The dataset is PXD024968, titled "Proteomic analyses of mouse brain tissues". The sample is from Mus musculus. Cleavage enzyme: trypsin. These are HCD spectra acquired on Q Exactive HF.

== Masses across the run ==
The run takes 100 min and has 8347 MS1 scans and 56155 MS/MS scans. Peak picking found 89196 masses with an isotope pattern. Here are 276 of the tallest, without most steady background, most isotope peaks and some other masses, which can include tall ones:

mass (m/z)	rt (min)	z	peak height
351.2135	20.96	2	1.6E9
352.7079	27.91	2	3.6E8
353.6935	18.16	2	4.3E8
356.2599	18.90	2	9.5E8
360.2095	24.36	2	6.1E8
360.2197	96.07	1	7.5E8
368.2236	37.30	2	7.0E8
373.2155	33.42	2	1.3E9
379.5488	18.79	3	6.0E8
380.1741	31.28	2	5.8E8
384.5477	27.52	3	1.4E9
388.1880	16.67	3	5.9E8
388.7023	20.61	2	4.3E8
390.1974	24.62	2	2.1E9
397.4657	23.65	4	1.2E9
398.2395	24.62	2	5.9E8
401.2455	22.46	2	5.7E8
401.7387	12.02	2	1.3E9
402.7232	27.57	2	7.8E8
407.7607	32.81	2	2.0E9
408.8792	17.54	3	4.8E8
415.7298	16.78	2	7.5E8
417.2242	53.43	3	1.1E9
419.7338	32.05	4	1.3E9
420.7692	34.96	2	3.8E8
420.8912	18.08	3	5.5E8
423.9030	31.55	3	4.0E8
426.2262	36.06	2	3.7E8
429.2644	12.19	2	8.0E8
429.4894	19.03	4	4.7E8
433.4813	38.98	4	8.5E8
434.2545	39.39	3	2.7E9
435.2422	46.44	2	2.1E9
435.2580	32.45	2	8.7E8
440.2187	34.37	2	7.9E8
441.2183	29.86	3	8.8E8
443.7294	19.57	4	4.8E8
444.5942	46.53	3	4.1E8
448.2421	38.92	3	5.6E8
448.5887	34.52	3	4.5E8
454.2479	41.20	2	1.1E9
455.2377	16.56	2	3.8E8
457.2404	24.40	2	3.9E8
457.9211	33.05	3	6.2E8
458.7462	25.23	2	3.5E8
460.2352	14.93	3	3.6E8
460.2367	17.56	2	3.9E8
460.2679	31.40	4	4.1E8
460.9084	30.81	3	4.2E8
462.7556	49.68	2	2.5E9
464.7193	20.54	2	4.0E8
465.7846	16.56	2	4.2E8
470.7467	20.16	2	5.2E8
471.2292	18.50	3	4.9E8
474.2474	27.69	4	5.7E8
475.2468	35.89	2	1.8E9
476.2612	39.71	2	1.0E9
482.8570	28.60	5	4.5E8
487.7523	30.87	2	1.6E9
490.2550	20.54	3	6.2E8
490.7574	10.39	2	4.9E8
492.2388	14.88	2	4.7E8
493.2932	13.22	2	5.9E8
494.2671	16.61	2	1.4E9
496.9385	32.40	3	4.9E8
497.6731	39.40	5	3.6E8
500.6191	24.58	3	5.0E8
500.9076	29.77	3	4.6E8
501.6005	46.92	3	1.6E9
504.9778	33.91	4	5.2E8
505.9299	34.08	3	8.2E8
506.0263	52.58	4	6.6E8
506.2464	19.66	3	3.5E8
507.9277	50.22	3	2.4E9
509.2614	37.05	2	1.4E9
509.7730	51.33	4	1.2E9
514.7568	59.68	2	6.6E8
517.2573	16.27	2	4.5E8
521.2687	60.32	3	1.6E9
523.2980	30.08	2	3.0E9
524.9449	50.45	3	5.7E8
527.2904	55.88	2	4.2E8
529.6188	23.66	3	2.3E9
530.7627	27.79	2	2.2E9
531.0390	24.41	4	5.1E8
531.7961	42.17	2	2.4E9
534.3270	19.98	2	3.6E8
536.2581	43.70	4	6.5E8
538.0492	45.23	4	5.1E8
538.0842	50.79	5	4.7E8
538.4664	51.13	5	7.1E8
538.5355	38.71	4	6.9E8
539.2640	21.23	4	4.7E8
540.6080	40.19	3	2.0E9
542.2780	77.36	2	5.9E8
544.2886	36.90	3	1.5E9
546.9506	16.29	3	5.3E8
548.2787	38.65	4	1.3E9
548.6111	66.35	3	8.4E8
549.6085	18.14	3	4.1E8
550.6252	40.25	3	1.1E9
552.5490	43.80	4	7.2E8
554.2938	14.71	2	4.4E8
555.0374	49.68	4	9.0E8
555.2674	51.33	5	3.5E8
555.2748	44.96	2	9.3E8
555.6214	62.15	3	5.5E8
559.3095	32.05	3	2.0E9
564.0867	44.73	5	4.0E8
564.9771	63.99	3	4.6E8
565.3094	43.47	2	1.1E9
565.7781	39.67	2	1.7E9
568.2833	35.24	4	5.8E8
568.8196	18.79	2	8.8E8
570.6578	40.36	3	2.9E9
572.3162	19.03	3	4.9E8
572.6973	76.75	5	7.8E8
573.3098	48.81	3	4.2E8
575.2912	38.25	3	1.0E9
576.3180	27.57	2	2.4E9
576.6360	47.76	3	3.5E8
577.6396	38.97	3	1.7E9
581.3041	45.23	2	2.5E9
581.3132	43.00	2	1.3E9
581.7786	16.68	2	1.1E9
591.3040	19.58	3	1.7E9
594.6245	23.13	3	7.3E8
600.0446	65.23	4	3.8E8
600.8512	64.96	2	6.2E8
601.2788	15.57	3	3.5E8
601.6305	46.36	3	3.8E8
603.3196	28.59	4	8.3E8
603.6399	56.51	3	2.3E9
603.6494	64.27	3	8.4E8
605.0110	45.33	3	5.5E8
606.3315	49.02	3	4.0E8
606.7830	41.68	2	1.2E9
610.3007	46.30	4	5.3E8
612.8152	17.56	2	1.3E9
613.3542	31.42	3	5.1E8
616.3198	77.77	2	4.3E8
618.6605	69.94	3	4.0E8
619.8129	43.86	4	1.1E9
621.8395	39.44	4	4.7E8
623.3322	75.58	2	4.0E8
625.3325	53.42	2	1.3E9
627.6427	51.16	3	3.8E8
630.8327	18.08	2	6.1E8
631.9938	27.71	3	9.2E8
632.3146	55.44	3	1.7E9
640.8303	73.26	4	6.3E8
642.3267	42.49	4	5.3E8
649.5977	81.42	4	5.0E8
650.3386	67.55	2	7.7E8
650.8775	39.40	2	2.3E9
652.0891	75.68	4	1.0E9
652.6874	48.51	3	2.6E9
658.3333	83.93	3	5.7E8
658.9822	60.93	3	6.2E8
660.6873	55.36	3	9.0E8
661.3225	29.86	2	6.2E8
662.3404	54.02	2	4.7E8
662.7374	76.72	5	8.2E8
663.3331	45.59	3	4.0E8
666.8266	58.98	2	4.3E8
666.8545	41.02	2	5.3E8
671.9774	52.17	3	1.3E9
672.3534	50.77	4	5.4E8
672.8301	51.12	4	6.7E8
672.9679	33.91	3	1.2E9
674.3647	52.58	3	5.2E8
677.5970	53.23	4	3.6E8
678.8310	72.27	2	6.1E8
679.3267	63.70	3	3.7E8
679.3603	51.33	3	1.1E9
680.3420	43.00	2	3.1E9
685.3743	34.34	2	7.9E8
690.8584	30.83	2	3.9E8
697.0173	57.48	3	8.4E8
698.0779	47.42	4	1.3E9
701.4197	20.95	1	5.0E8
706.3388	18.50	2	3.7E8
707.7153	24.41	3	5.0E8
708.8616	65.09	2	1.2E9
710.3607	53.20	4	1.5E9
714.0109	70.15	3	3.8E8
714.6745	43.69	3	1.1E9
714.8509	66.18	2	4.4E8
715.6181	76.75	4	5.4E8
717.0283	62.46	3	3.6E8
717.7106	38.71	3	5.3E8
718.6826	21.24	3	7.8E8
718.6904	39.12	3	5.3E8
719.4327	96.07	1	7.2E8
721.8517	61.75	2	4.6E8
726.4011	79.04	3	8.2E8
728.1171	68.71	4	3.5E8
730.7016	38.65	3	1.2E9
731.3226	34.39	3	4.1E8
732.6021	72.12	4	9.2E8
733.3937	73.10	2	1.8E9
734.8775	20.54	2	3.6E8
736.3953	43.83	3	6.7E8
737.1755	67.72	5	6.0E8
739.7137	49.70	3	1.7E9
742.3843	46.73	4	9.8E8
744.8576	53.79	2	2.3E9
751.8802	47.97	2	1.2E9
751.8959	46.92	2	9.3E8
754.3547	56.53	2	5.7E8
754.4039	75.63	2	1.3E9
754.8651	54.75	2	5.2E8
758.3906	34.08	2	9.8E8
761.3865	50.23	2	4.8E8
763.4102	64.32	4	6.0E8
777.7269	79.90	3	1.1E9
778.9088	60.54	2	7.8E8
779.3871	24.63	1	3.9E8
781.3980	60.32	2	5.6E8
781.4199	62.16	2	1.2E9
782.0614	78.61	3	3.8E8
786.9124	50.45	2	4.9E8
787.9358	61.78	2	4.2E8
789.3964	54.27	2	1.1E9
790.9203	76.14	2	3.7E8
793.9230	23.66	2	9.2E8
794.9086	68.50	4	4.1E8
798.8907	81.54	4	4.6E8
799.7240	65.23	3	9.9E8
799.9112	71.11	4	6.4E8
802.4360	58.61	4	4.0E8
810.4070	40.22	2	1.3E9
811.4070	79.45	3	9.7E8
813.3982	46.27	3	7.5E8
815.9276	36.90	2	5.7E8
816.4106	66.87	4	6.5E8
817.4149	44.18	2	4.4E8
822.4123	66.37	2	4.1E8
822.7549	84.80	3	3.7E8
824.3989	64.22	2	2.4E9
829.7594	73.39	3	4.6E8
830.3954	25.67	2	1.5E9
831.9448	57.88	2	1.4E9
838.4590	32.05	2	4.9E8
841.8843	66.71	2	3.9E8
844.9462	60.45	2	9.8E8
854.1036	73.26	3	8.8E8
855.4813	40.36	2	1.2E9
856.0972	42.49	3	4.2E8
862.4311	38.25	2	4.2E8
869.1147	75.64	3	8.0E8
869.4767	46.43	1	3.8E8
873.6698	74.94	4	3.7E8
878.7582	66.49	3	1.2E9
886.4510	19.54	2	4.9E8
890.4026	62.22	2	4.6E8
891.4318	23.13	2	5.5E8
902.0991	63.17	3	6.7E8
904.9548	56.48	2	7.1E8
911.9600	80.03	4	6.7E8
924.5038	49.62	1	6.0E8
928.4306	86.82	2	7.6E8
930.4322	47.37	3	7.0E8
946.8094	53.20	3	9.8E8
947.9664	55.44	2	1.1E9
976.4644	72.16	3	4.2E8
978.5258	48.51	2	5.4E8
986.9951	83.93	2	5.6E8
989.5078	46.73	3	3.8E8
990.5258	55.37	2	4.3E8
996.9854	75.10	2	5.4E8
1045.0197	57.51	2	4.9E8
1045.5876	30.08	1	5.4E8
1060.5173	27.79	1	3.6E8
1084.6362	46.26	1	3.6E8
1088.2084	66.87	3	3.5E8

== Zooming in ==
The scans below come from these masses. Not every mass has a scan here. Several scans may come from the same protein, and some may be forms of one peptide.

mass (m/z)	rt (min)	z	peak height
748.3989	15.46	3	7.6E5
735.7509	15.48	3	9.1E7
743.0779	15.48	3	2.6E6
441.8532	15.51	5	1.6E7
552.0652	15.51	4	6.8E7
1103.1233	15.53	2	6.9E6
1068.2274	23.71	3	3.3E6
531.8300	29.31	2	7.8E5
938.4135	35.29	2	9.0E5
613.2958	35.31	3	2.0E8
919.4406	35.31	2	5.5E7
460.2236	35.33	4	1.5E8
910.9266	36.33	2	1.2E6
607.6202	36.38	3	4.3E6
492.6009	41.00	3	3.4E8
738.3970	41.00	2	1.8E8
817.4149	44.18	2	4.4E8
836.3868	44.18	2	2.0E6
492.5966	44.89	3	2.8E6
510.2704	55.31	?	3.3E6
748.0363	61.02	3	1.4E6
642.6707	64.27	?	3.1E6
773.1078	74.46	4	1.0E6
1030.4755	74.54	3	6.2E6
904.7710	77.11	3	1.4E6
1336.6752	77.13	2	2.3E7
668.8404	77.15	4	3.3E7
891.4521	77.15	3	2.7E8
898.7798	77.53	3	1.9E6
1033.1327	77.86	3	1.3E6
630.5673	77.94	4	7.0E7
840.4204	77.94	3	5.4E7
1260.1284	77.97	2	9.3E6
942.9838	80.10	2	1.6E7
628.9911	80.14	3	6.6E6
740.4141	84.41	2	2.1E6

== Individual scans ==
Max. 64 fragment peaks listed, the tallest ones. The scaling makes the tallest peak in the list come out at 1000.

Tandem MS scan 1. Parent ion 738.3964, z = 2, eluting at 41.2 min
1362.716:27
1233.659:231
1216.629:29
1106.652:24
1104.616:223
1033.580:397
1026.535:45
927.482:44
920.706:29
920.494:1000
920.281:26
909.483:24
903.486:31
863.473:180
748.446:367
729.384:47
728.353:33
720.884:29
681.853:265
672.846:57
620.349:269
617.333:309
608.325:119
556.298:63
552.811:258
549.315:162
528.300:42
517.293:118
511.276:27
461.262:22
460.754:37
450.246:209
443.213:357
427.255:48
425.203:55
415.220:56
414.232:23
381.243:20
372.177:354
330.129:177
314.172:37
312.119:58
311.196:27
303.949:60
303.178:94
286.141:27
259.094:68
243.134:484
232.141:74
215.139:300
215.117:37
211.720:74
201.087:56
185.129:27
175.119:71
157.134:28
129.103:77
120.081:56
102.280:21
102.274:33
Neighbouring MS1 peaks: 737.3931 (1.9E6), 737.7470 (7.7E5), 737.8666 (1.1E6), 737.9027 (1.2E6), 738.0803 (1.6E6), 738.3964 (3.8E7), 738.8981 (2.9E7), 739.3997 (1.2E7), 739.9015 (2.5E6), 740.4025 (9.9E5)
Top candidate: IEEALGDKAVFAGR
Confidence: 99%
Alternative assignments: none
Explained peaks: 175.119: y1, 232.141: y2, 303.178: y3, 450.246: y4, 549.315: y5, 620.349: y6, 748.446: y7, 863.473: y8, 920.494: y9, 460.754: y9 2+, 1033.580: y10, 517.293: y10 2+, 1104.616: y11, 552.811: y11 2+, 1233.659: y12, 617.333: y12 2+, 681.853: y13 2+, 243.134: b2, 372.177: b3, 443.213: b4, 556.298: b5, 728.353: b7, 927.482: b9, 215.117: y2-NH3, 1216.629: y12-NH3, 608.325: y12-H2O 2+, 672.846: y13-H2O 2+, 425.203: b4-H2O, 215.139: a2, 415.220: a4, 528.300: a5, 157.134: int. AL-CO, 185.129: int. AL, 201.087: int. EA, 259.094: int. EE, 286.141: int. LGD, 312.119: int. EEA-H2O, 314.172: int. EAL, 330.129: int. EEA, 414.232: int. LGDK, 120.081: Imm-F

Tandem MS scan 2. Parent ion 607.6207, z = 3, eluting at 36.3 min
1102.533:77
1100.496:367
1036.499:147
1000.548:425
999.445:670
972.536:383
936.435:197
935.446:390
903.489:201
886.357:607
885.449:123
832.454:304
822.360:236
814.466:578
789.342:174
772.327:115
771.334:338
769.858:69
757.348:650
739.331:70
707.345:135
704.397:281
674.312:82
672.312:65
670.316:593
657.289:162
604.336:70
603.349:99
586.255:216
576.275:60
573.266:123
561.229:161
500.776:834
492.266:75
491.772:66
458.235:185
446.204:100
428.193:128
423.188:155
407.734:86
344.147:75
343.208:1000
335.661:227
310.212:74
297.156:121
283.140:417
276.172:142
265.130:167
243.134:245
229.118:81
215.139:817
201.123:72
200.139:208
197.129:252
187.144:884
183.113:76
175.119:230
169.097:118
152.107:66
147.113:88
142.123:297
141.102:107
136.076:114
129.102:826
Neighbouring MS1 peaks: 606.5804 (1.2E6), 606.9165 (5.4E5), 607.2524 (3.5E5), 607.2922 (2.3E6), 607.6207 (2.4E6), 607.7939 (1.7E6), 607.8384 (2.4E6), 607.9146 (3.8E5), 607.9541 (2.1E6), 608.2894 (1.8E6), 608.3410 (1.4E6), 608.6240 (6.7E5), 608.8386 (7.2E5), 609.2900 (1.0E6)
Top candidate: N(-nh3)GKYDLDFKSPDDPAR
Confidence: 75%
Alternative assignments: none
Explained peaks: 175.119: y1, 343.208: y3, 458.235: y4, 573.266: y5, 670.316: y6, 335.661: y6 2+, 757.348: y7, 885.449: y8, 769.858: y13 2+, 283.140: b3, 446.204: b4, 561.229: b5, 674.312: b6, 789.342: b7, 576.275: b10 2+, 739.331: y7-H2O, 265.130: b3-H2O, 428.193: b4-H2O, 657.289: b6-NH3, 771.334: b7-H2O, 344.147: int. DLD, 136.076: Imm-Y

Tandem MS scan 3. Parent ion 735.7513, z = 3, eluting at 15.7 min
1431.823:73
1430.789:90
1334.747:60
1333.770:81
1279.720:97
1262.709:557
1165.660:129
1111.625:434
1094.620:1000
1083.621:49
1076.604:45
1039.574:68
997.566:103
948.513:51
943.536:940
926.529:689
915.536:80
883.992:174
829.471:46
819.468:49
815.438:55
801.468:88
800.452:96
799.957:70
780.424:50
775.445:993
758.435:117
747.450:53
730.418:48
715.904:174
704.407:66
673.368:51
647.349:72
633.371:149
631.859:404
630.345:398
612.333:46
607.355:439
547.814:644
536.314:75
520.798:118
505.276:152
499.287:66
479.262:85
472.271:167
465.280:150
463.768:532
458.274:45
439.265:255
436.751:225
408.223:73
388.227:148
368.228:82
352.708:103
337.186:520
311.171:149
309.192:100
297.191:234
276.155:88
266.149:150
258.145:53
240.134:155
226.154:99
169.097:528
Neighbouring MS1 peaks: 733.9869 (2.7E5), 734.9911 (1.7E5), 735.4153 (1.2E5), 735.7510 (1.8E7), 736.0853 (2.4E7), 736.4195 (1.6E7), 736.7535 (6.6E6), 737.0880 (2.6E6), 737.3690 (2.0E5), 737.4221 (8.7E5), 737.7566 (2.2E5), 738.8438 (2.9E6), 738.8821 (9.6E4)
Top candidate: KPAAAPAPAPAPAPAPAKPKEEK
Confidence: 99%
Alternative assignments: none
Explained peaks: 276.155: y2, 630.345: y5, 758.435: y6, 829.471: y7, 926.529: y8, 463.768: y8 2+, 997.566: y9, 499.287: y9 2+, 1094.620: y10, 547.814: y10 2+, 1165.660: y11, 1262.709: y12, 631.859: y12 2+, 1430.789: y14, 715.904: y14 2+, 883.992: y18 2+, 226.154: b2, 297.191: b3, 368.228: b4, 439.265: b5, 536.314: b6, 607.355: b7, 704.407: b8, 352.708: b8 2+, 775.445: b9, 388.227: b9 2+, 436.751: b10 2+, 943.536: b11, 472.271: b11 2+, 520.798: b12 2+, 1111.625: b13, 1279.720: b15, 258.145: y2-H2O, 612.333: y5-H2O, 1076.604: y10-H2O, 747.450: a9, 915.536: a11, 169.097: int. PA, 240.134: int. PAA, 266.149: int. PAP, 311.171: int. PAAA, 337.186: int. APAP, 408.223: int. PAAAP, 465.280: int. PAPAK, 479.262: int. PAAAPA, 505.276: int. PAPAPA

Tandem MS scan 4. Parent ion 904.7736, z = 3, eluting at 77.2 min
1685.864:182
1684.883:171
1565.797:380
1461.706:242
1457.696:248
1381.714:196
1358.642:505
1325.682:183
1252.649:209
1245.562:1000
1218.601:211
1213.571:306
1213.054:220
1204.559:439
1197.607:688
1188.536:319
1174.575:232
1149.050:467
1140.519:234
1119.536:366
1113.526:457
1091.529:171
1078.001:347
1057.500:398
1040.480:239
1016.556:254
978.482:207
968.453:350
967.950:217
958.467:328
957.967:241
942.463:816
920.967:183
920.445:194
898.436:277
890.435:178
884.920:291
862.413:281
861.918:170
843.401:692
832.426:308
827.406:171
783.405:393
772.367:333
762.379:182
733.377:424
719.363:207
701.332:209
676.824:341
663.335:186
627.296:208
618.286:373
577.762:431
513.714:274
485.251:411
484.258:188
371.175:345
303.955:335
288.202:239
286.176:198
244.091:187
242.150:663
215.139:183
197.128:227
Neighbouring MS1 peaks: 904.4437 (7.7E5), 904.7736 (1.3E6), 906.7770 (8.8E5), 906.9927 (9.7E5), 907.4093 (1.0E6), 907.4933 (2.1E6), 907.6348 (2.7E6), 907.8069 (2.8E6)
Top candidate: TAIQAAGYP(ox)DKVVIGMDVAASEFYR with an aluminium ion in place of three protons (+23.958 Da) (unlocalised)
Confidence: 40%
Alternative assignments: none
Explained peaks: 485.251: y3, 701.332: y5, 772.367: y6, 843.401: y7, 942.463: y8, 1057.500: y9, 1188.536: y10, 1245.562: y11, 1358.642: y12, 1457.696: y13, 1684.883: y15, 286.176: b3, 1040.480: y9-NH3, 242.150: int. VAA

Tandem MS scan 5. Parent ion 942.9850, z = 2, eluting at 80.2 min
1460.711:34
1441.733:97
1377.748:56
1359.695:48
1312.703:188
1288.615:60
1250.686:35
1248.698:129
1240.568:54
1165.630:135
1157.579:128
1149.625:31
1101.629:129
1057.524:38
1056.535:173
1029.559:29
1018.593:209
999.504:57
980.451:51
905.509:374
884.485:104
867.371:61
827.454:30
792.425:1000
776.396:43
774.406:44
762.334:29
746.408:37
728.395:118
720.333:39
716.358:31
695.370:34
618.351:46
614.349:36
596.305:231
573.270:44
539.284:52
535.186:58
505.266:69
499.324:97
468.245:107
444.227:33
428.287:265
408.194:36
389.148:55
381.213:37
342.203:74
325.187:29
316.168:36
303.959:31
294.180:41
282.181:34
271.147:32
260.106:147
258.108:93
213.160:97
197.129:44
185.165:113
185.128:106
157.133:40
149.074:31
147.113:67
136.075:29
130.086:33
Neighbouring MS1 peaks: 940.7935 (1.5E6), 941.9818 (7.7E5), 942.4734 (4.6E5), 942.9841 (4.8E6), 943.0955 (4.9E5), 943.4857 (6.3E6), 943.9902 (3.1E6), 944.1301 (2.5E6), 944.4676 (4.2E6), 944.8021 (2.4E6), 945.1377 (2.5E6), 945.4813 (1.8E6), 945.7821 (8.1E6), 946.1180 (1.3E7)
Top candidate: LAMQEFM(ox)ILPVGASSFK
Confidence: 99%
Alternative assignments: none
Explained peaks: 147.113: y1, 294.180: y2, 381.213: y3, 468.245: y4, 539.284: y5, 596.305: y6, 695.370: y7, 792.425: y8, 905.509: y9, 1018.593: y10, 1165.630: y11, 1312.703: y12, 1441.733: y13, 185.128: b2, 316.168: b3, 444.227: b4, 573.270: b5, 720.333: b6, 867.371: b7, 980.451: b8, 130.086: y1-NH3, 774.406: y8-H2O, 1101.629: y11-CH4SO, 1248.698: y12-CH4SO, 1377.748: y13-CH4SO, 776.396: y14-H2O 2+, 157.133: a2, 197.129: int. PV, 258.108: int. QE, 260.106: int. MQ, 325.187: int. PVGA, 389.148: int. MQE, 408.194: int. FM(ox)I

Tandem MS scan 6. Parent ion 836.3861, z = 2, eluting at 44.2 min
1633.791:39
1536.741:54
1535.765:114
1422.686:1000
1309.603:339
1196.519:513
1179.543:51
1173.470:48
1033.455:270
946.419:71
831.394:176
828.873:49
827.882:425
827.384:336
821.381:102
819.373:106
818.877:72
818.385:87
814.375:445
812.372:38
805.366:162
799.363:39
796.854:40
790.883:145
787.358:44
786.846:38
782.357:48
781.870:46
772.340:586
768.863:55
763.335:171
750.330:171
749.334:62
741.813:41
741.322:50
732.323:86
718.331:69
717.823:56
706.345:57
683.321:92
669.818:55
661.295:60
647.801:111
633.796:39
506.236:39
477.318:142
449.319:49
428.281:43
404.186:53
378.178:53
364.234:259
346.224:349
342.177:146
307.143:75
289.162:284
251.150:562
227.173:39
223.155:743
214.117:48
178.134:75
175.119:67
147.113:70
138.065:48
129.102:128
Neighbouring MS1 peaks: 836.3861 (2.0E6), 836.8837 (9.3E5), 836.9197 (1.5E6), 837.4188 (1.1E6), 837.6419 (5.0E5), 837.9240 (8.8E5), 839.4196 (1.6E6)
Top candidate: VNQIGSVTESLQAC(cam)K and a calcium ion in place of two protons (+37.947 Da), position not fixed by the fragments
Confidence: 20%
Alternative assignments: VNQIGSVTESIQAC(cam)K with a calcium ion in place of two protons (+37.947 Da); the site is not settled (confidence 20%)
Explained peaks (top candidate): 147.113: y1, 307.143: y2, 378.178: y3, 506.236: y4, 706.345: y6, 786.846: y14 2+, 214.117: b2, 342.177: b3, 129.102: y1-H2O, 827.384: parent-H2O 2+, 827.882: parent-NH3 2+

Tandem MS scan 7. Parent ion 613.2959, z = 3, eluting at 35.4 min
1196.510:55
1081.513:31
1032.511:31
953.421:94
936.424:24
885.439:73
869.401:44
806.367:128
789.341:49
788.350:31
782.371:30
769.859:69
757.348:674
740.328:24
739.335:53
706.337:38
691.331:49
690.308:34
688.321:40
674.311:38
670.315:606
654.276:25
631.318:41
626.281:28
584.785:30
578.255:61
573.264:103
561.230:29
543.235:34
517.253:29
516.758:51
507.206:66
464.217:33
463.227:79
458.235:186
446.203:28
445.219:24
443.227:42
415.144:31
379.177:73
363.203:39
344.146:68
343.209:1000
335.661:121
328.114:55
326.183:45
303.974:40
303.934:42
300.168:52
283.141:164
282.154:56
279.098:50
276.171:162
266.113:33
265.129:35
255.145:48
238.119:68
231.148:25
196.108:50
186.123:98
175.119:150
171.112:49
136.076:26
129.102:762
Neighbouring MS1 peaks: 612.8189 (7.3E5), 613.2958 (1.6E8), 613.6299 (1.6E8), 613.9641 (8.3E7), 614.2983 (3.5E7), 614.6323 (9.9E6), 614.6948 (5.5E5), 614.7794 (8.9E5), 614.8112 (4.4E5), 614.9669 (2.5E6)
Top candidate: NGKYDLDFKSPDDPAR
Confidence: 99%
Alternative assignments: none
Explained peaks: 175.119: y1, 343.209: y3, 458.235: y4, 573.264: y5, 670.315: y6, 335.661: y6 2+, 757.348: y7, 379.177: y7 2+, 885.439: y8, 443.227: y8 2+, 1032.511: y9, 516.758: y9 2+, 688.321: y12 2+, 769.859: y13 2+, 300.168: b3, 463.227: b4, 578.255: b5, 806.367: b7, 584.785: b10 2+, 326.183: y3-NH3, 739.335: y7-H2O, 740.328: y7-NH3, 282.154: b3-H2O, 283.141: b3-NH3, 445.219: b4-H2O, 446.203: b4-NH3, 561.230: b5-NH3, 674.311: b6-NH3, 788.350: b7-H2O, 789.341: b7-NH3, 186.123: int. GK, 276.171: int. FK, 279.098: int. YD, 328.114: int. PDD, 344.146: int. DLD, 363.203: int. FKS, 415.144: int. SPDD, 464.217: int. GKYD, 507.206: int. YDLD, 136.076: Imm-Y

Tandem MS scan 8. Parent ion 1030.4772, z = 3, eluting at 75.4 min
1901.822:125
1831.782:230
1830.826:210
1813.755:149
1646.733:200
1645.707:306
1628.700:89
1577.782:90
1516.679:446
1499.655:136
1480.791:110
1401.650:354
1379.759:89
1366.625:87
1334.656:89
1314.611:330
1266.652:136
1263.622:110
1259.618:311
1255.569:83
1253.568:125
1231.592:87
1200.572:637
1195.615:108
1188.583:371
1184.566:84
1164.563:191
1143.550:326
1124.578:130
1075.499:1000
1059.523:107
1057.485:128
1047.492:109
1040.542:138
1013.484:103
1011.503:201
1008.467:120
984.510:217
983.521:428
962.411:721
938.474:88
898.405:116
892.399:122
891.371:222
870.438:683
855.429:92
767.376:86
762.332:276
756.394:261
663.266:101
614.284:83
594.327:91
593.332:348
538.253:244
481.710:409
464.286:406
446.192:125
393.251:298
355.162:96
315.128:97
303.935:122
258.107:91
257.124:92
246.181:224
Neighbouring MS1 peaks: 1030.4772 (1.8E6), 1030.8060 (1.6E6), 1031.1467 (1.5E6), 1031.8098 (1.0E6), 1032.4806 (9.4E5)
Top candidate: M(ox)KEEEVEALLAGQEDSNGC(cam)INYEAFVK
Confidence: 99%
Alternative assignments: none
Explained peaks: 246.181: y2, 393.251: y3, 464.286: y4, 593.332: y5, 756.394: y6, 870.438: y7, 983.521: y8, 1143.550: y9, 1200.572: y10, 1314.611: y11, 1401.650: y12, 1516.679: y13, 1645.707: y14, 1901.822: y17, 663.266: b5, 762.332: b6, 891.371: b7, 446.192: b7 2+, 962.411: b8, 481.710: b8 2+, 1075.499: b9, 538.253: b9 2+, 1188.583: b10, 1259.618: b11, 1499.655: y13-NH3, 1628.700: y14-NH3, 1813.755: y16-NH3, 1011.503: b9-CH4SO, 1057.485: b9-H2O, 1124.578: b10-CH4SO, 1195.615: b11-CH4SO, 257.124: int. AGQ, 258.107: int. QE, 315.128: int. GQE

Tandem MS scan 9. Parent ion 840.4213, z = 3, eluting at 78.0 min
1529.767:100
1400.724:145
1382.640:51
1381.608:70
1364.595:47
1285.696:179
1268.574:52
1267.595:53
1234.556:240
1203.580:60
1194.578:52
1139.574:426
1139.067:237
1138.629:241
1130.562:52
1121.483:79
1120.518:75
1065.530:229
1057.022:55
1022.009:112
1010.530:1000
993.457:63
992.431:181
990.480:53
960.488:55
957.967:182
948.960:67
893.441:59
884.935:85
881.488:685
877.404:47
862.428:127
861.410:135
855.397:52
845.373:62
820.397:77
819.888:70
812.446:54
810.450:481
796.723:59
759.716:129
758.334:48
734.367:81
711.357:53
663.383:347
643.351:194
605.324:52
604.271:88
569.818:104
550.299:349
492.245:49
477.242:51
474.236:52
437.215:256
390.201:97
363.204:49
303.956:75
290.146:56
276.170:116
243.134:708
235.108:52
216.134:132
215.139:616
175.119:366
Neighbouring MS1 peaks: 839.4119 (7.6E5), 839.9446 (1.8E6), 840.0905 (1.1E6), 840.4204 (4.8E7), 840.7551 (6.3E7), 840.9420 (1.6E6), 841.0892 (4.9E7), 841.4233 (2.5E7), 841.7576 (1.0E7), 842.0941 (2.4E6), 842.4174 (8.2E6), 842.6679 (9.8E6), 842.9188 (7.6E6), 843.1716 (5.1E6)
Top candidate: IEFSKEQQEDFKEAFLLFDR
Confidence: 99%
Alternative assignments: none
Explained peaks: 175.119: y1, 290.146: y2, 437.215: y3, 550.299: y4, 663.383: y5, 810.450: y6, 881.488: y7, 1010.530: y8, 1138.629: y9, 569.818: y9 2+, 1285.696: y10, 643.351: y10 2+, 1400.724: y11, 1529.767: y12, 893.441: y14 2+, 957.967: y15 2+, 1022.009: y16 2+, 1065.530: y17 2+, 1139.067: y18 2+, 759.716: y18 3+, 1203.580: y19 2+, 243.134: b2, 390.201: b3, 477.242: b4, 605.324: b5, 734.367: b6, 862.428: b7, 990.480: b8, 1234.556: b10, 1381.608: b11, 819.888: b13 2+, 855.397: b14 2+, 820.397: y13-H2O 2+, 884.935: y14-NH3 2+, 948.960: y15-H2O 2+, 1057.022: y17-NH3 2+, 1130.562: y18-NH3 2+, 1194.578: y19-H2O 2+, 1364.595: b11-NH3, 215.139: a2, 216.134: int. SK, 235.108: int. FS, 276.170: int. FK, 363.204: int. FSK, 492.245: int. EFSK, 1139.574: y18 2+ 13C

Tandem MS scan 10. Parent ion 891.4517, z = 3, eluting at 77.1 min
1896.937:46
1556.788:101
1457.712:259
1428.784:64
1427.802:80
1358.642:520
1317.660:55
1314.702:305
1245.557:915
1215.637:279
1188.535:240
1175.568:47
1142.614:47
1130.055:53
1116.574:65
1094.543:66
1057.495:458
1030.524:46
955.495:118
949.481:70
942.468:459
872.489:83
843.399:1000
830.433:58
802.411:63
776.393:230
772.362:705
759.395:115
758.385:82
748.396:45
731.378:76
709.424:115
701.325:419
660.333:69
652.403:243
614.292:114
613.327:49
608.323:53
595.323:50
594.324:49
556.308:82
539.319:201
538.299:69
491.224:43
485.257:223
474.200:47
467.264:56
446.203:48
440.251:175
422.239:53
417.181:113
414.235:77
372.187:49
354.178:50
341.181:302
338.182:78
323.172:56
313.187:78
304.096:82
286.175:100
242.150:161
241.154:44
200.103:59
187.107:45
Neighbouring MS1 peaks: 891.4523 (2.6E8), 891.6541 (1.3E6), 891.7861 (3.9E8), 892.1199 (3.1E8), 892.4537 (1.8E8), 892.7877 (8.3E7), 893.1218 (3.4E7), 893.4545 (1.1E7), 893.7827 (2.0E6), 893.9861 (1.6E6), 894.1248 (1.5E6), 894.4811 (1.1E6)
Top candidate: TAIQAAGYPDKVVIGMDVAASEFYR
Confidence: 99%
Alternative assignments: none
Explained peaks: 338.182: y2, 614.292: y4, 701.325: y5, 772.362: y6, 843.399: y7, 942.468: y8, 1057.495: y9, 1188.535: y10, 1245.557: y11, 1358.642: y12, 1457.712: y13, 1556.788: y14, 1896.937: y17, 1030.524: y18 2+, 1130.055: y21 2+, 286.175: b3, 414.235: b4, 556.308: b6, 613.327: b7, 776.393: b8, 1116.574: b11, 1215.637: b12, 608.323: b12 2+, 1314.702: b13, 1427.802: b14, 1094.543: b22 2+, 467.264: b5-H2O, 538.299: b6-H2O, 595.323: b7-H2O, 758.385: b8-H2O, 748.396: a8, 200.103: int. QA, 242.150: int. IQ, 304.096: int. GMD, 313.187: int. AIQ, 341.181: int. PDK, 417.181: int. IGMD, 440.251: int. PDKV, 539.319: int. PDKVV, 652.403: int. PDKVVI

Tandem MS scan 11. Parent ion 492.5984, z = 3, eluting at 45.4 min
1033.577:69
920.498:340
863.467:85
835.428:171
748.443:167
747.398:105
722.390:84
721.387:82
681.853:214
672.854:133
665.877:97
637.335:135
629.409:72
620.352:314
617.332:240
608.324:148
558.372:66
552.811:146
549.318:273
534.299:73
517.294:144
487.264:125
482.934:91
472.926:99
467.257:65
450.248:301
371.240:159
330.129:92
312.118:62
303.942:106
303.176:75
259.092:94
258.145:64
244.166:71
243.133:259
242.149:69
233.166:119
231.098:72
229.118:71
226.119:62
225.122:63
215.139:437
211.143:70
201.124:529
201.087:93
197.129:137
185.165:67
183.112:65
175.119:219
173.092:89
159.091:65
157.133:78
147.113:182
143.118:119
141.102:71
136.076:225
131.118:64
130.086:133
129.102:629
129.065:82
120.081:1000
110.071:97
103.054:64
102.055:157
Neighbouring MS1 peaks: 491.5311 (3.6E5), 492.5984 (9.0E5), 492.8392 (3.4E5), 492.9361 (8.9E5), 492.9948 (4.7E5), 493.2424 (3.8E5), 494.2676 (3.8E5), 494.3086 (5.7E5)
Same neutral mass as scan 1, in a different charge state, but 4 min later. Shared peaks include that scan's y7, y8, y9, y10, y10 2+, y11 2+, y12 2+ and y13 2+.
Top candidate: IEEALGDKAVFAGR
Confidence: 99%
Alternative assignments: none
Explained peaks: 175.119: y1, 303.176: y3, 450.248: y4, 549.318: y5, 620.352: y6, 748.443: y7, 863.467: y8, 920.498: y9, 1033.577: y10, 517.294: y10 2+, 552.811: y11 2+, 617.332: y12 2+, 681.853: y13 2+, 243.133: b2, 608.324: y12-H2O 2+, 672.854: y13-H2O 2+, 225.122: b2-H2O, 215.139: a2, 129.065: int. AG, 173.092: int. EA-CO, 201.087: int. EA, 231.098: int. EE-CO, 242.149: int. ALG, 259.092: int. EE, 312.118: int. EEA-H2O, 330.129: int. EEA, 102.055: Imm-E, 120.081: Imm-F

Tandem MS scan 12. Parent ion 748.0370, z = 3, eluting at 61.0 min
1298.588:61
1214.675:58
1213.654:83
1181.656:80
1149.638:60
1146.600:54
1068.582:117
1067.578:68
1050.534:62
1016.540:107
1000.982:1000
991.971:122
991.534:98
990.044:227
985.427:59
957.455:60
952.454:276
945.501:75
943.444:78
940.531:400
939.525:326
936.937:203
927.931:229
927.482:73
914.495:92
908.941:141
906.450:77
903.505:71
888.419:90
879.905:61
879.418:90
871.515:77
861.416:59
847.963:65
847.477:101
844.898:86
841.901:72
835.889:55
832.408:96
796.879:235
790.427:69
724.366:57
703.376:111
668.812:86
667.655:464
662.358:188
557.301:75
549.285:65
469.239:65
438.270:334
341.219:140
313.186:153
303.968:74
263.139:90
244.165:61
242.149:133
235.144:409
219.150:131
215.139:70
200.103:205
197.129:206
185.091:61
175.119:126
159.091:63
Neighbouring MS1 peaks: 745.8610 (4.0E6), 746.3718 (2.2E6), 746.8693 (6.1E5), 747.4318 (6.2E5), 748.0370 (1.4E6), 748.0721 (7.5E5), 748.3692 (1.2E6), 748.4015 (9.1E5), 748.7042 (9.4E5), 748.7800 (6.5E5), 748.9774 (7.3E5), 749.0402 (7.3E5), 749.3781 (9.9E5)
Top candidate: AAVPSGASTGIYEALELRDGDK with a sodium ion in place of a proton (+21.982 Da); the site is not settled
Confidence: 40%
Alternative assignments: none
Explained peaks: 703.376: y6, 832.408: y7, 945.501: y8, 1016.540: y9, 844.898: y15 2+, 908.941: y17 2+, 952.454: y18 2+, 1000.982: y19 2+, 667.655: y19 3+, 1050.534: y20 2+, 242.149: b3, 927.482: y8-H2O, 835.889: y15-H2O 2+, 943.444: y18-H2O 2+, 991.971: y19-H2O 2+, 724.366: b9-H2O

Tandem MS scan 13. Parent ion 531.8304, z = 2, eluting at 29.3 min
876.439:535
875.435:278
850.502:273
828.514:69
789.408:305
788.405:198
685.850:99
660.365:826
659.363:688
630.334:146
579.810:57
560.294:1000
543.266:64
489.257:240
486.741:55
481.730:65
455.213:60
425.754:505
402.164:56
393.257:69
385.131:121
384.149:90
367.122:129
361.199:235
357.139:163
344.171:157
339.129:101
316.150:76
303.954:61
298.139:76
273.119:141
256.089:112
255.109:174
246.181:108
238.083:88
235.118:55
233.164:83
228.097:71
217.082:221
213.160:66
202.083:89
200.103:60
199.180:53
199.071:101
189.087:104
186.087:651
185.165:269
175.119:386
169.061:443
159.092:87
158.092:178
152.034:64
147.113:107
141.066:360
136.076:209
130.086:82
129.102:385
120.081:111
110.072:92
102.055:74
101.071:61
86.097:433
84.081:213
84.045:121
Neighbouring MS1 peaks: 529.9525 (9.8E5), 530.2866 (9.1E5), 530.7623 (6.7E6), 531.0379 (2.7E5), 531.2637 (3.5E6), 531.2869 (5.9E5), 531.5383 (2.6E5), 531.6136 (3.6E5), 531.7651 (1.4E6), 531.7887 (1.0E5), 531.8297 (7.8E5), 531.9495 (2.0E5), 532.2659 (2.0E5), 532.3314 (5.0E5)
Top candidate: unknown

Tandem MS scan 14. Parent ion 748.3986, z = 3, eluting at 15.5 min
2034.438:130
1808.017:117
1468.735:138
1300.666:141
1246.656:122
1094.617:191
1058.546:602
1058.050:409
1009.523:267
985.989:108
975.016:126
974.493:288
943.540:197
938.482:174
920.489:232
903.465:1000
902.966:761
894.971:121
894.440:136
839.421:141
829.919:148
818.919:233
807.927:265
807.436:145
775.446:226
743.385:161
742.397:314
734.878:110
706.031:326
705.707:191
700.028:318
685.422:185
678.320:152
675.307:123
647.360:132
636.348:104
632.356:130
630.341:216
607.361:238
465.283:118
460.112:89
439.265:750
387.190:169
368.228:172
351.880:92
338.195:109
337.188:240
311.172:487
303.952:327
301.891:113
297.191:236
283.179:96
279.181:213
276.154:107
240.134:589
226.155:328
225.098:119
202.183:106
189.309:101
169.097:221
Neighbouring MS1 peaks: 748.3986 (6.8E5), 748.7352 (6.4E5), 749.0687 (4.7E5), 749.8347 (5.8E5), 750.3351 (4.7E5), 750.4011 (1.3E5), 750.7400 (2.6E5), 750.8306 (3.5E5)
Top candidate: no reliable match

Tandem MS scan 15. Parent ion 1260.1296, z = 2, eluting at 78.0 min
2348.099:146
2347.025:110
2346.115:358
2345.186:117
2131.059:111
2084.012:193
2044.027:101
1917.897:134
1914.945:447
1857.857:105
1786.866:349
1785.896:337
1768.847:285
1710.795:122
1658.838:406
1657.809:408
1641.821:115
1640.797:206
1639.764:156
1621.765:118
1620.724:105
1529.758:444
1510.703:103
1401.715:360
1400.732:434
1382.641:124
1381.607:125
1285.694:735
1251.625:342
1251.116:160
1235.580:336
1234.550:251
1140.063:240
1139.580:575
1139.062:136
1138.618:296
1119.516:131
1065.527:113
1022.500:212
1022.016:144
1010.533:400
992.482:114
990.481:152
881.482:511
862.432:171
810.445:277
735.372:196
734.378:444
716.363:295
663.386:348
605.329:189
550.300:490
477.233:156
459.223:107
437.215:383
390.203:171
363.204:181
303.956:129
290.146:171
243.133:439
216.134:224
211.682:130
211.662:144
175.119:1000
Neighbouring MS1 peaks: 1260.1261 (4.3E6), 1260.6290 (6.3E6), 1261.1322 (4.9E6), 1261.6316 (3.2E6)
Same neutral mass as scan 9, at another charge and at about the same time. The peaks in common include that scan's y8, y9, y10, y11, y12, y16 2+, y17 2+ and y18 2+.
Top candidate: IEFSKEQQEDFKEAFLLFDR
Confidence: 99%
Alternative assignments: none
Explained peaks: 175.119: y1, 290.146: y2, 437.215: y3, 550.300: y4, 663.386: y5, 810.445: y6, 881.482: y7, 1010.533: y8, 1138.618: y9, 1285.694: y10, 1400.732: y11, 1529.758: y12, 1657.809: y13, 1785.896: y14, 1914.945: y15, 1022.016: y16 2+, 1065.527: y17 2+, 1139.062: y18 2+, 243.133: b2, 390.203: b3, 477.233: b4, 605.329: b5, 734.378: b6, 862.432: b7, 990.481: b8, 1119.516: b9, 1234.550: b10, 1381.607: b11, 1640.797: y13-NH3, 1768.847: y14-NH3, 459.223: b4-H2O, 716.363: b6-H2O, 1620.724: b13-H2O, 1621.765: b13-NH3, 1251.116: parent-H2O 2+, 1251.625: parent-NH3 2+, 216.134: int. SK, 363.204: int. FSK

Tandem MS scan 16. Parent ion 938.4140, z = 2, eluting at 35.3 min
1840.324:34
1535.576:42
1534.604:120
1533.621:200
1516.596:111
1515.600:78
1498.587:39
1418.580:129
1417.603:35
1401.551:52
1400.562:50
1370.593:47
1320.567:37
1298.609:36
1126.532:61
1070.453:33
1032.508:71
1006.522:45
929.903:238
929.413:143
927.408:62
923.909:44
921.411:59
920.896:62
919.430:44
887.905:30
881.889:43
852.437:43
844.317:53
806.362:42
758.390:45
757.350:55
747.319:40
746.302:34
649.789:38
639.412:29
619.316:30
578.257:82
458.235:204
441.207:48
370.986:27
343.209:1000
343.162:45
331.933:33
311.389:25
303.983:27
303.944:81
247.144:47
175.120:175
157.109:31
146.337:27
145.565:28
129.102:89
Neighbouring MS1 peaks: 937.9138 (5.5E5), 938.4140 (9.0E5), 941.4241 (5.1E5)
Top candidate: NGKYDLDFKSPDDPAR with a calcium ion in place of two protons (+37.947 Da) (unlocalised)
Confidence: 40%
Alternative assignments: none
Explained peaks: 175.120: y1, 343.209: y3, 458.235: y4, 757.350: y7, 1032.508: y9, 649.789: y11 2+, 578.257: b5, 844.317: b7, 1418.580: b12, 1533.621: b13, 157.109: y1-H2O, 441.207: y4-NH3, 1401.551: b12-NH3, 1515.600: b13-H2O, 1516.596: b13-NH3, 929.413: parent-H2O 2+, 929.903: parent-NH3 2+

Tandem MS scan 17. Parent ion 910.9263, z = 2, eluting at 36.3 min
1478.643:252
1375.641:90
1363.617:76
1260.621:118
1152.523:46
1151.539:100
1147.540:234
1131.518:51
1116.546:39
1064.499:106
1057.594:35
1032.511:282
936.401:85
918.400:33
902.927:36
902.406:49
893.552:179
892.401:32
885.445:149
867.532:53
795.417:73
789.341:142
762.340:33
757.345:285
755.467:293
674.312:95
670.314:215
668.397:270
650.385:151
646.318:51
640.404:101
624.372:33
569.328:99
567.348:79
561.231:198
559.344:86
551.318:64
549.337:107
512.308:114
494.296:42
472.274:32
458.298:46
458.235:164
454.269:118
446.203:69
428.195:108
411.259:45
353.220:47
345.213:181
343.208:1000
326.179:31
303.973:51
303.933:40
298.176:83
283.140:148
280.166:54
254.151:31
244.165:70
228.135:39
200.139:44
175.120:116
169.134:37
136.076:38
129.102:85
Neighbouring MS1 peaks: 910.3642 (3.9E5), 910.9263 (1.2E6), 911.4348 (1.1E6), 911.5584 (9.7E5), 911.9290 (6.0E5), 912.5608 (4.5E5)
Compared with scan 7, this peptide measures about 17.03 Da lighter. Shared peaks include that scan's y1, y3, y4, y6, y7, y8 and y9. Shifted by that mass: scan 7's b3 to 283.140, b4 to 446.203, b5 to 561.231, b7 to 789.341.
Top candidate: N(-nh3)GKYDLDFKSPDDPAR
Confidence: 70%
Alternative assignments: none
Explained peaks: 175.120: y1, 343.208: y3, 458.235: y4, 670.314: y6, 757.345: y7, 885.445: y8, 1032.511: y9, 1147.540: y10, 1260.621: y11, 1375.641: y12, 283.140: b3, 446.203: b4, 561.231: b5, 674.312: b6, 789.341: b7, 936.401: b8, 1064.499: b9, 1151.539: b10, 1363.617: b12, 1478.643: b13, 326.179: y3-NH3, 428.195: b4-H2O, 918.400: b8-H2O, 646.318: a6, 902.406: parent-NH3 2+, 136.076: Imm-Y

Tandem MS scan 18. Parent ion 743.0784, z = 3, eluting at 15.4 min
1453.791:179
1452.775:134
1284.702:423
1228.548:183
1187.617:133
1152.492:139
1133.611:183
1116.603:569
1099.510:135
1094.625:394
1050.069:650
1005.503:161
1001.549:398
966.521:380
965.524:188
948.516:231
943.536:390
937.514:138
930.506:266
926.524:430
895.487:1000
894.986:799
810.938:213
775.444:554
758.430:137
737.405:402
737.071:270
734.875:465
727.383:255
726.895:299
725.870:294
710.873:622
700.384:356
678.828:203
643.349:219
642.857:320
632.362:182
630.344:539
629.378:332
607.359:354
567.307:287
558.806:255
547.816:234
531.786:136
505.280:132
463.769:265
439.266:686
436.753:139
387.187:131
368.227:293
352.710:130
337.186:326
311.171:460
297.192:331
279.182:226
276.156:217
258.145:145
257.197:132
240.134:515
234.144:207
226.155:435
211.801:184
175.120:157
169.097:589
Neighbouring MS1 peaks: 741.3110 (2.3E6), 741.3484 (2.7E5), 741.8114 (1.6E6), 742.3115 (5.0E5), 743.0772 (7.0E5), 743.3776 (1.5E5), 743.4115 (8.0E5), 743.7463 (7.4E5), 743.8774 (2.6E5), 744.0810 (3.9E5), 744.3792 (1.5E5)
Top candidate: none found

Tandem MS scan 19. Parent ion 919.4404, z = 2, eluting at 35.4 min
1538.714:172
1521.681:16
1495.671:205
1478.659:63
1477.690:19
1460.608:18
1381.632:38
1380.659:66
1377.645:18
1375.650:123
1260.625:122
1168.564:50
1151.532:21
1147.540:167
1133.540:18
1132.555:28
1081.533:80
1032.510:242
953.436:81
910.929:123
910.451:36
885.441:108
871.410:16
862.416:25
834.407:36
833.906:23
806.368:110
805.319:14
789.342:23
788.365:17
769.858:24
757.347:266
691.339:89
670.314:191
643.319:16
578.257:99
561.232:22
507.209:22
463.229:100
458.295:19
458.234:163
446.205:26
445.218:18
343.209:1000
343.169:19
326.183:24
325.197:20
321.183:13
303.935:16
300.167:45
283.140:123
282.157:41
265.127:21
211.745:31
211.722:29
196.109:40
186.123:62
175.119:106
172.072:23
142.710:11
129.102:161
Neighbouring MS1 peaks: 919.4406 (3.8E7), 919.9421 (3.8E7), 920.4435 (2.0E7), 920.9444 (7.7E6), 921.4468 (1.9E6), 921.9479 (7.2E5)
Same neutral mass as scan 7, at another charge and at about the same time. Recurring here: scan 7's y1, y3, y4, y6, y7, y8, y9 and y13 2+.
Top candidate: NGKYDLDFKSPDDPAR
Confidence: 99%
Alternative assignments: none
Explained peaks: 175.119: y1, 343.209: y3, 458.234: y4, 670.314: y6, 757.347: y7, 885.441: y8, 1032.510: y9, 1147.540: y10, 1260.625: y11, 1375.650: y12, 1538.714: y13, 769.858: y13 2+, 833.906: y14 2+, 862.416: y15 2+, 172.072: b2, 300.167: b3, 463.229: b4, 578.257: b5, 691.339: b6, 806.368: b7, 953.436: b8, 1081.533: b9, 1168.564: b10, 1495.671: b13, 325.197: y3-H2O, 326.183: y3-NH3, 1521.681: y13-NH3, 282.157: b3-H2O, 283.140: b3-NH3, 445.218: b4-H2O, 446.205: b4-NH3, 561.232: b5-NH3, 788.365: b7-H2O, 789.342: b7-NH3, 1151.532: b10-NH3, 910.929: parent-NH3 2+, 186.123: int. GK, 507.209: int. YDLD, 834.407: y14 2+ 13C

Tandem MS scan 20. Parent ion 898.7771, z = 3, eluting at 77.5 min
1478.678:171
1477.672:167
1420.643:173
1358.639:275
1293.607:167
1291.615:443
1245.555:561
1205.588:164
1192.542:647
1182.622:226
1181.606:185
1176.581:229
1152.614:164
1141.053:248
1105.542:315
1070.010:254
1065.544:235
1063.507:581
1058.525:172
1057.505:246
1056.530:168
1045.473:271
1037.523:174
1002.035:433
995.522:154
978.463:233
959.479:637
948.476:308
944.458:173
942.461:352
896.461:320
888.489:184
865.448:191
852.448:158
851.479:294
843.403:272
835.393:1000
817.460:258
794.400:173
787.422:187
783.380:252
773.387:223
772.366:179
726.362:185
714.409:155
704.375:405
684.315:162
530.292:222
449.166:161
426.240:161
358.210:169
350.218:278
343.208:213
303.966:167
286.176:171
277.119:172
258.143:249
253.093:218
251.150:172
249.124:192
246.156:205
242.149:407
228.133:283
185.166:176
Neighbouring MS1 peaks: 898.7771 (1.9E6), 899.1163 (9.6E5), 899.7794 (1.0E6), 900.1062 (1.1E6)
Top candidate: TAIQAAGYPDKVVIGMDVAASEFYR with a sodium ion in place of a proton (+21.982 Da) (unlocalised)
Confidence: 40%
Alternative assignments: none
Explained peaks: 772.366: y6, 843.403: y7, 942.461: y8, 1057.505: y9, 1245.555: y11, 1358.639: y12, 1070.010: y19 2+, 1141.053: y21 2+, 286.176: b3, 1105.542: b22 2+

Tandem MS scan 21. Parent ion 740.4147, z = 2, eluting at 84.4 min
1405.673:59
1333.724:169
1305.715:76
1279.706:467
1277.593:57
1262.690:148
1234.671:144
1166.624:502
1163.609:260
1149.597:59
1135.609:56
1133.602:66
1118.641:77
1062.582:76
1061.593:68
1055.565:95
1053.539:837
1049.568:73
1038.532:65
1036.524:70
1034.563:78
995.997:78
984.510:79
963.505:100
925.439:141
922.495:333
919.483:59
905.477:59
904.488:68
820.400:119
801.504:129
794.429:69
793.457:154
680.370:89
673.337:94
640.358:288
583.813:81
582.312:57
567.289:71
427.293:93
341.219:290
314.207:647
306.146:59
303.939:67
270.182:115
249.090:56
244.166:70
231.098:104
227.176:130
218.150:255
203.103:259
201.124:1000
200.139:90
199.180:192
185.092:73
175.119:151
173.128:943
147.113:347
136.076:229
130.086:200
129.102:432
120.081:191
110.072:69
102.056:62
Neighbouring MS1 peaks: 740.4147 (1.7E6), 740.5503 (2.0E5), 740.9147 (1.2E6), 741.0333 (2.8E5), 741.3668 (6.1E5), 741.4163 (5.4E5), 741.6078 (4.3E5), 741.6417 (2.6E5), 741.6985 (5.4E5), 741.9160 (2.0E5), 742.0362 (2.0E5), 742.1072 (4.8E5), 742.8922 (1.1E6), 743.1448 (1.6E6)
Top candidate: unknown

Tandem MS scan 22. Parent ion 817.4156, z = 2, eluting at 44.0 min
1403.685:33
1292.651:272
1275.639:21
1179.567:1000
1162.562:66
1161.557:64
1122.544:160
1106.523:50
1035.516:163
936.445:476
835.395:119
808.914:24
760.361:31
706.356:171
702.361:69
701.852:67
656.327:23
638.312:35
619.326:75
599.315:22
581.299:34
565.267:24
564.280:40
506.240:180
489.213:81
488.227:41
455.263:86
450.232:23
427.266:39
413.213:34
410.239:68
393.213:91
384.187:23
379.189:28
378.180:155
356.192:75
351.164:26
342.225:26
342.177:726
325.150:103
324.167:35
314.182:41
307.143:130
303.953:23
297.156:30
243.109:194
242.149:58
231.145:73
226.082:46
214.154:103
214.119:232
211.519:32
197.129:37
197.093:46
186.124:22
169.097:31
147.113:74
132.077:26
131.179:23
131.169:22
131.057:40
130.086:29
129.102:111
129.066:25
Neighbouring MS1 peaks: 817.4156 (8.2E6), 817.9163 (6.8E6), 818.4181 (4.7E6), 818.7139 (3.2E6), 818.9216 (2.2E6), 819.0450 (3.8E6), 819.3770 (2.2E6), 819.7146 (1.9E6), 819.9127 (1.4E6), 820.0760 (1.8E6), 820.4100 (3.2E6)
Top candidate: VNQIGSVTESLQAC(cam)K
Confidence: 50%
Alternative assignments: VNQIGSVTESIQAC(cam)K (confidence 50%)
Explained peaks (top candidate): 147.113: y1, 307.143: y2, 378.180: y3, 506.240: y4, 619.326: y5, 706.356: y6, 835.395: y7, 936.445: y8, 1035.516: y9, 1122.544: y10, 1179.567: y11, 1292.651: y12, 214.119: b2, 342.177: b3, 455.263: b4, 599.315: b6, 129.102: y1-H2O, 130.086: y1-NH3, 488.227: y4-H2O, 489.213: y4-NH3, 1161.557: y11-H2O, 638.312: y12-NH3 2+, 1403.685: y13-NH3, 701.852: y13-H2O 2+, 197.093: b2-NH3, 324.167: b3-H2O, 325.150: b3-NH3, 581.299: b6-H2O, 186.124: a2, 314.182: a3, 427.266: a4, 214.154: int. QI-CO, 242.149: int. QI, 243.109: int. NQ, 356.192: int. NQI, 413.213: int. NQIG, 1162.562: y11-H2O 13C

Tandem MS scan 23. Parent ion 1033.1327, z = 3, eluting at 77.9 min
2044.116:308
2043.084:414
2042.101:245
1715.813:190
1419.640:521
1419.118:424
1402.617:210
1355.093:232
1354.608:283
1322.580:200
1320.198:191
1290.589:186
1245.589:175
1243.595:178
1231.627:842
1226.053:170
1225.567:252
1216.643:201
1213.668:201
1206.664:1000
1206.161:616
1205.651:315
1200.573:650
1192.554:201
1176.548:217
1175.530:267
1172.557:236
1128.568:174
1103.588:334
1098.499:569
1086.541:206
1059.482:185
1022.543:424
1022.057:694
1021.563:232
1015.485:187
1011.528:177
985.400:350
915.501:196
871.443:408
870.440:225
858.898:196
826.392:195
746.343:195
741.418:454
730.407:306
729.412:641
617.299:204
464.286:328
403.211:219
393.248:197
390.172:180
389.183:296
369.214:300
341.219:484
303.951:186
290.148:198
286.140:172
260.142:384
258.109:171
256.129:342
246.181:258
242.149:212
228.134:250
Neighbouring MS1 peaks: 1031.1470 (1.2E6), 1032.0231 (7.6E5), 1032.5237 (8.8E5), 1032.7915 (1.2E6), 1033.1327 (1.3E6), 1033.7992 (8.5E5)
Top candidate: MKEEEVEALLAGQEDSNGC(cam)INYEAFVK + an aluminium ion in place of three protons (+23.958 Da) (site open)
Confidence: 40%
Alternative assignments: none
Explained peaks: 246.181: y2, 393.248: y3, 464.286: y4, 870.440: y7, 1200.573: y10, 1226.053: y22 2+, 1290.589: y23 2+, 1355.093: y24 2+, 1419.640: y25 2+, 260.142: b2, 389.183: b3, 746.343: b6, 1059.482: b9

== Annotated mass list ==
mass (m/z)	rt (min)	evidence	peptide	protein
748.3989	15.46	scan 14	unlabelled	-
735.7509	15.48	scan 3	KPAAAPAPAPAPAPAPAKPKEEK	Myl1
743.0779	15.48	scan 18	unlabelled	-
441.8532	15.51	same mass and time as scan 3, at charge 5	KPAAAPAPAPAPAPAPAKPKEEK	Myl1
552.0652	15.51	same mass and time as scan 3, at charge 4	KPAAAPAPAPAPAPAPAKPKEEK	Myl1
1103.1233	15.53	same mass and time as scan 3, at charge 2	KPAAAPAPAPAPAPAPAKPKEEK	Myl1
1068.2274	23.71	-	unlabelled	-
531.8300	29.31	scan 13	unlabelled	-
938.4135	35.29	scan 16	NGKYDLDFKSPDDPAR and a calcium ion in place of two protons (+37.947 Da), position not fixed by the fragments (only a guess)	Eno3, if the peptide is right
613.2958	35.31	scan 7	NGKYDLDFKSPDDPAR	Eno3
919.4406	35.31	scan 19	NGKYDLDFKSPDDPAR	Eno3
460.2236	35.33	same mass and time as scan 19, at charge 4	NGKYDLDFKSPDDPAR	Eno3
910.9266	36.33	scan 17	N(-nh3)GKYDLDFKSPDDPAR (uncertain)	Eno3, if the peptide is right
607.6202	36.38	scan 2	N(-nh3)GKYDLDFKSPDDPAR (uncertain)	Eno3, if the peptide is right
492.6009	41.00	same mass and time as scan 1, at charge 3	IEEALGDKAVFAGR	Eno3
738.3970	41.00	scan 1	IEEALGDKAVFAGR	Eno3
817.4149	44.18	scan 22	VNQIGSVTESLQAC(cam)K (I or L uncertain)	Eno3 (or a close relative)
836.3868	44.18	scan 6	VNQIGSVTESLQAC(cam)K and a calcium ion in place of two protons (+37.947 Da), position not fixed by the fragments (only a guess)	Eno3 (or a close relative), if the peptide is right
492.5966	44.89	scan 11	IEEALGDKAVFAGR	Eno3
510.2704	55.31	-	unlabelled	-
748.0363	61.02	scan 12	AAVPSGASTGIYEALELRDGDK with a sodium ion in place of a proton (+21.982 Da); the site is not settled (only a guess)	Eno3 (or a close relative), if the peptide is right
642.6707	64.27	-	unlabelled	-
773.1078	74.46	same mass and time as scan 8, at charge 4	M(ox)KEEEVEALLAGQEDSNGC(cam)INYEAFVK	Myl1
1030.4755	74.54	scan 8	M(ox)KEEEVEALLAGQEDSNGC(cam)INYEAFVK	Myl1
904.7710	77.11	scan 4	TAIQAAGYP(ox)DKVVIGMDVAASEFYR + an aluminium ion in place of three protons (+23.958 Da) (site open) (only a guess)	Eno3, if the peptide is right
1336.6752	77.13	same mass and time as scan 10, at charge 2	TAIQAAGYPDKVVIGMDVAASEFYR	Eno3
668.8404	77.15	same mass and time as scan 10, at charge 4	TAIQAAGYPDKVVIGMDVAASEFYR	Eno3
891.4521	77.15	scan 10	TAIQAAGYPDKVVIGMDVAASEFYR	Eno3
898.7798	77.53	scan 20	TAIQAAGYPDKVVIGMDVAASEFYR, carrying a sodium ion in place of a proton (+21.982 Da) at an undetermined site (only a guess)	Eno3, if the peptide is right
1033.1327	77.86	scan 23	MKEEEVEALLAGQEDSNGC(cam)INYEAFVK and an aluminium ion in place of three protons (+23.958 Da), position not fixed by the fragments (only a guess)	Myl1, if the peptide is right
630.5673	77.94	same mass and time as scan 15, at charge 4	IEFSKEQQEDFKEAFLLFDR	Myl1
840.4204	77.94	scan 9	IEFSKEQQEDFKEAFLLFDR	Myl1
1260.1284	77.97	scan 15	IEFSKEQQEDFKEAFLLFDR	Myl1
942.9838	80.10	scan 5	LAMQEFM(ox)ILPVGASSFK	Eno3
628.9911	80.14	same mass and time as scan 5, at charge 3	LAMQEFM(ox)ILPVGASSFK	Eno3
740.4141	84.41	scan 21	unlabelled	-

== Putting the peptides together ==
- Scans 1, 5, 7, 10, 11, 19 and 22: 5 peptides of Beta-enolase (Eno3, P21550). These scans cover residues 163-179, 229-269, 344-358 and 413-426 of its 434 residues. 1 of the peptides could also come from a close relative. Scans 2, 4, 6, 12, 16, 17 and 20 may belong here too.
- Scans 3, 8, 9 and 15: 3 peptides of Myosin light chain 1/3, skeletal muscle isoform (Myl1, P05977). These scans cover residues 9-31, 39-58 and 157-183 of its 188 residues. Scan 23 may belong here too.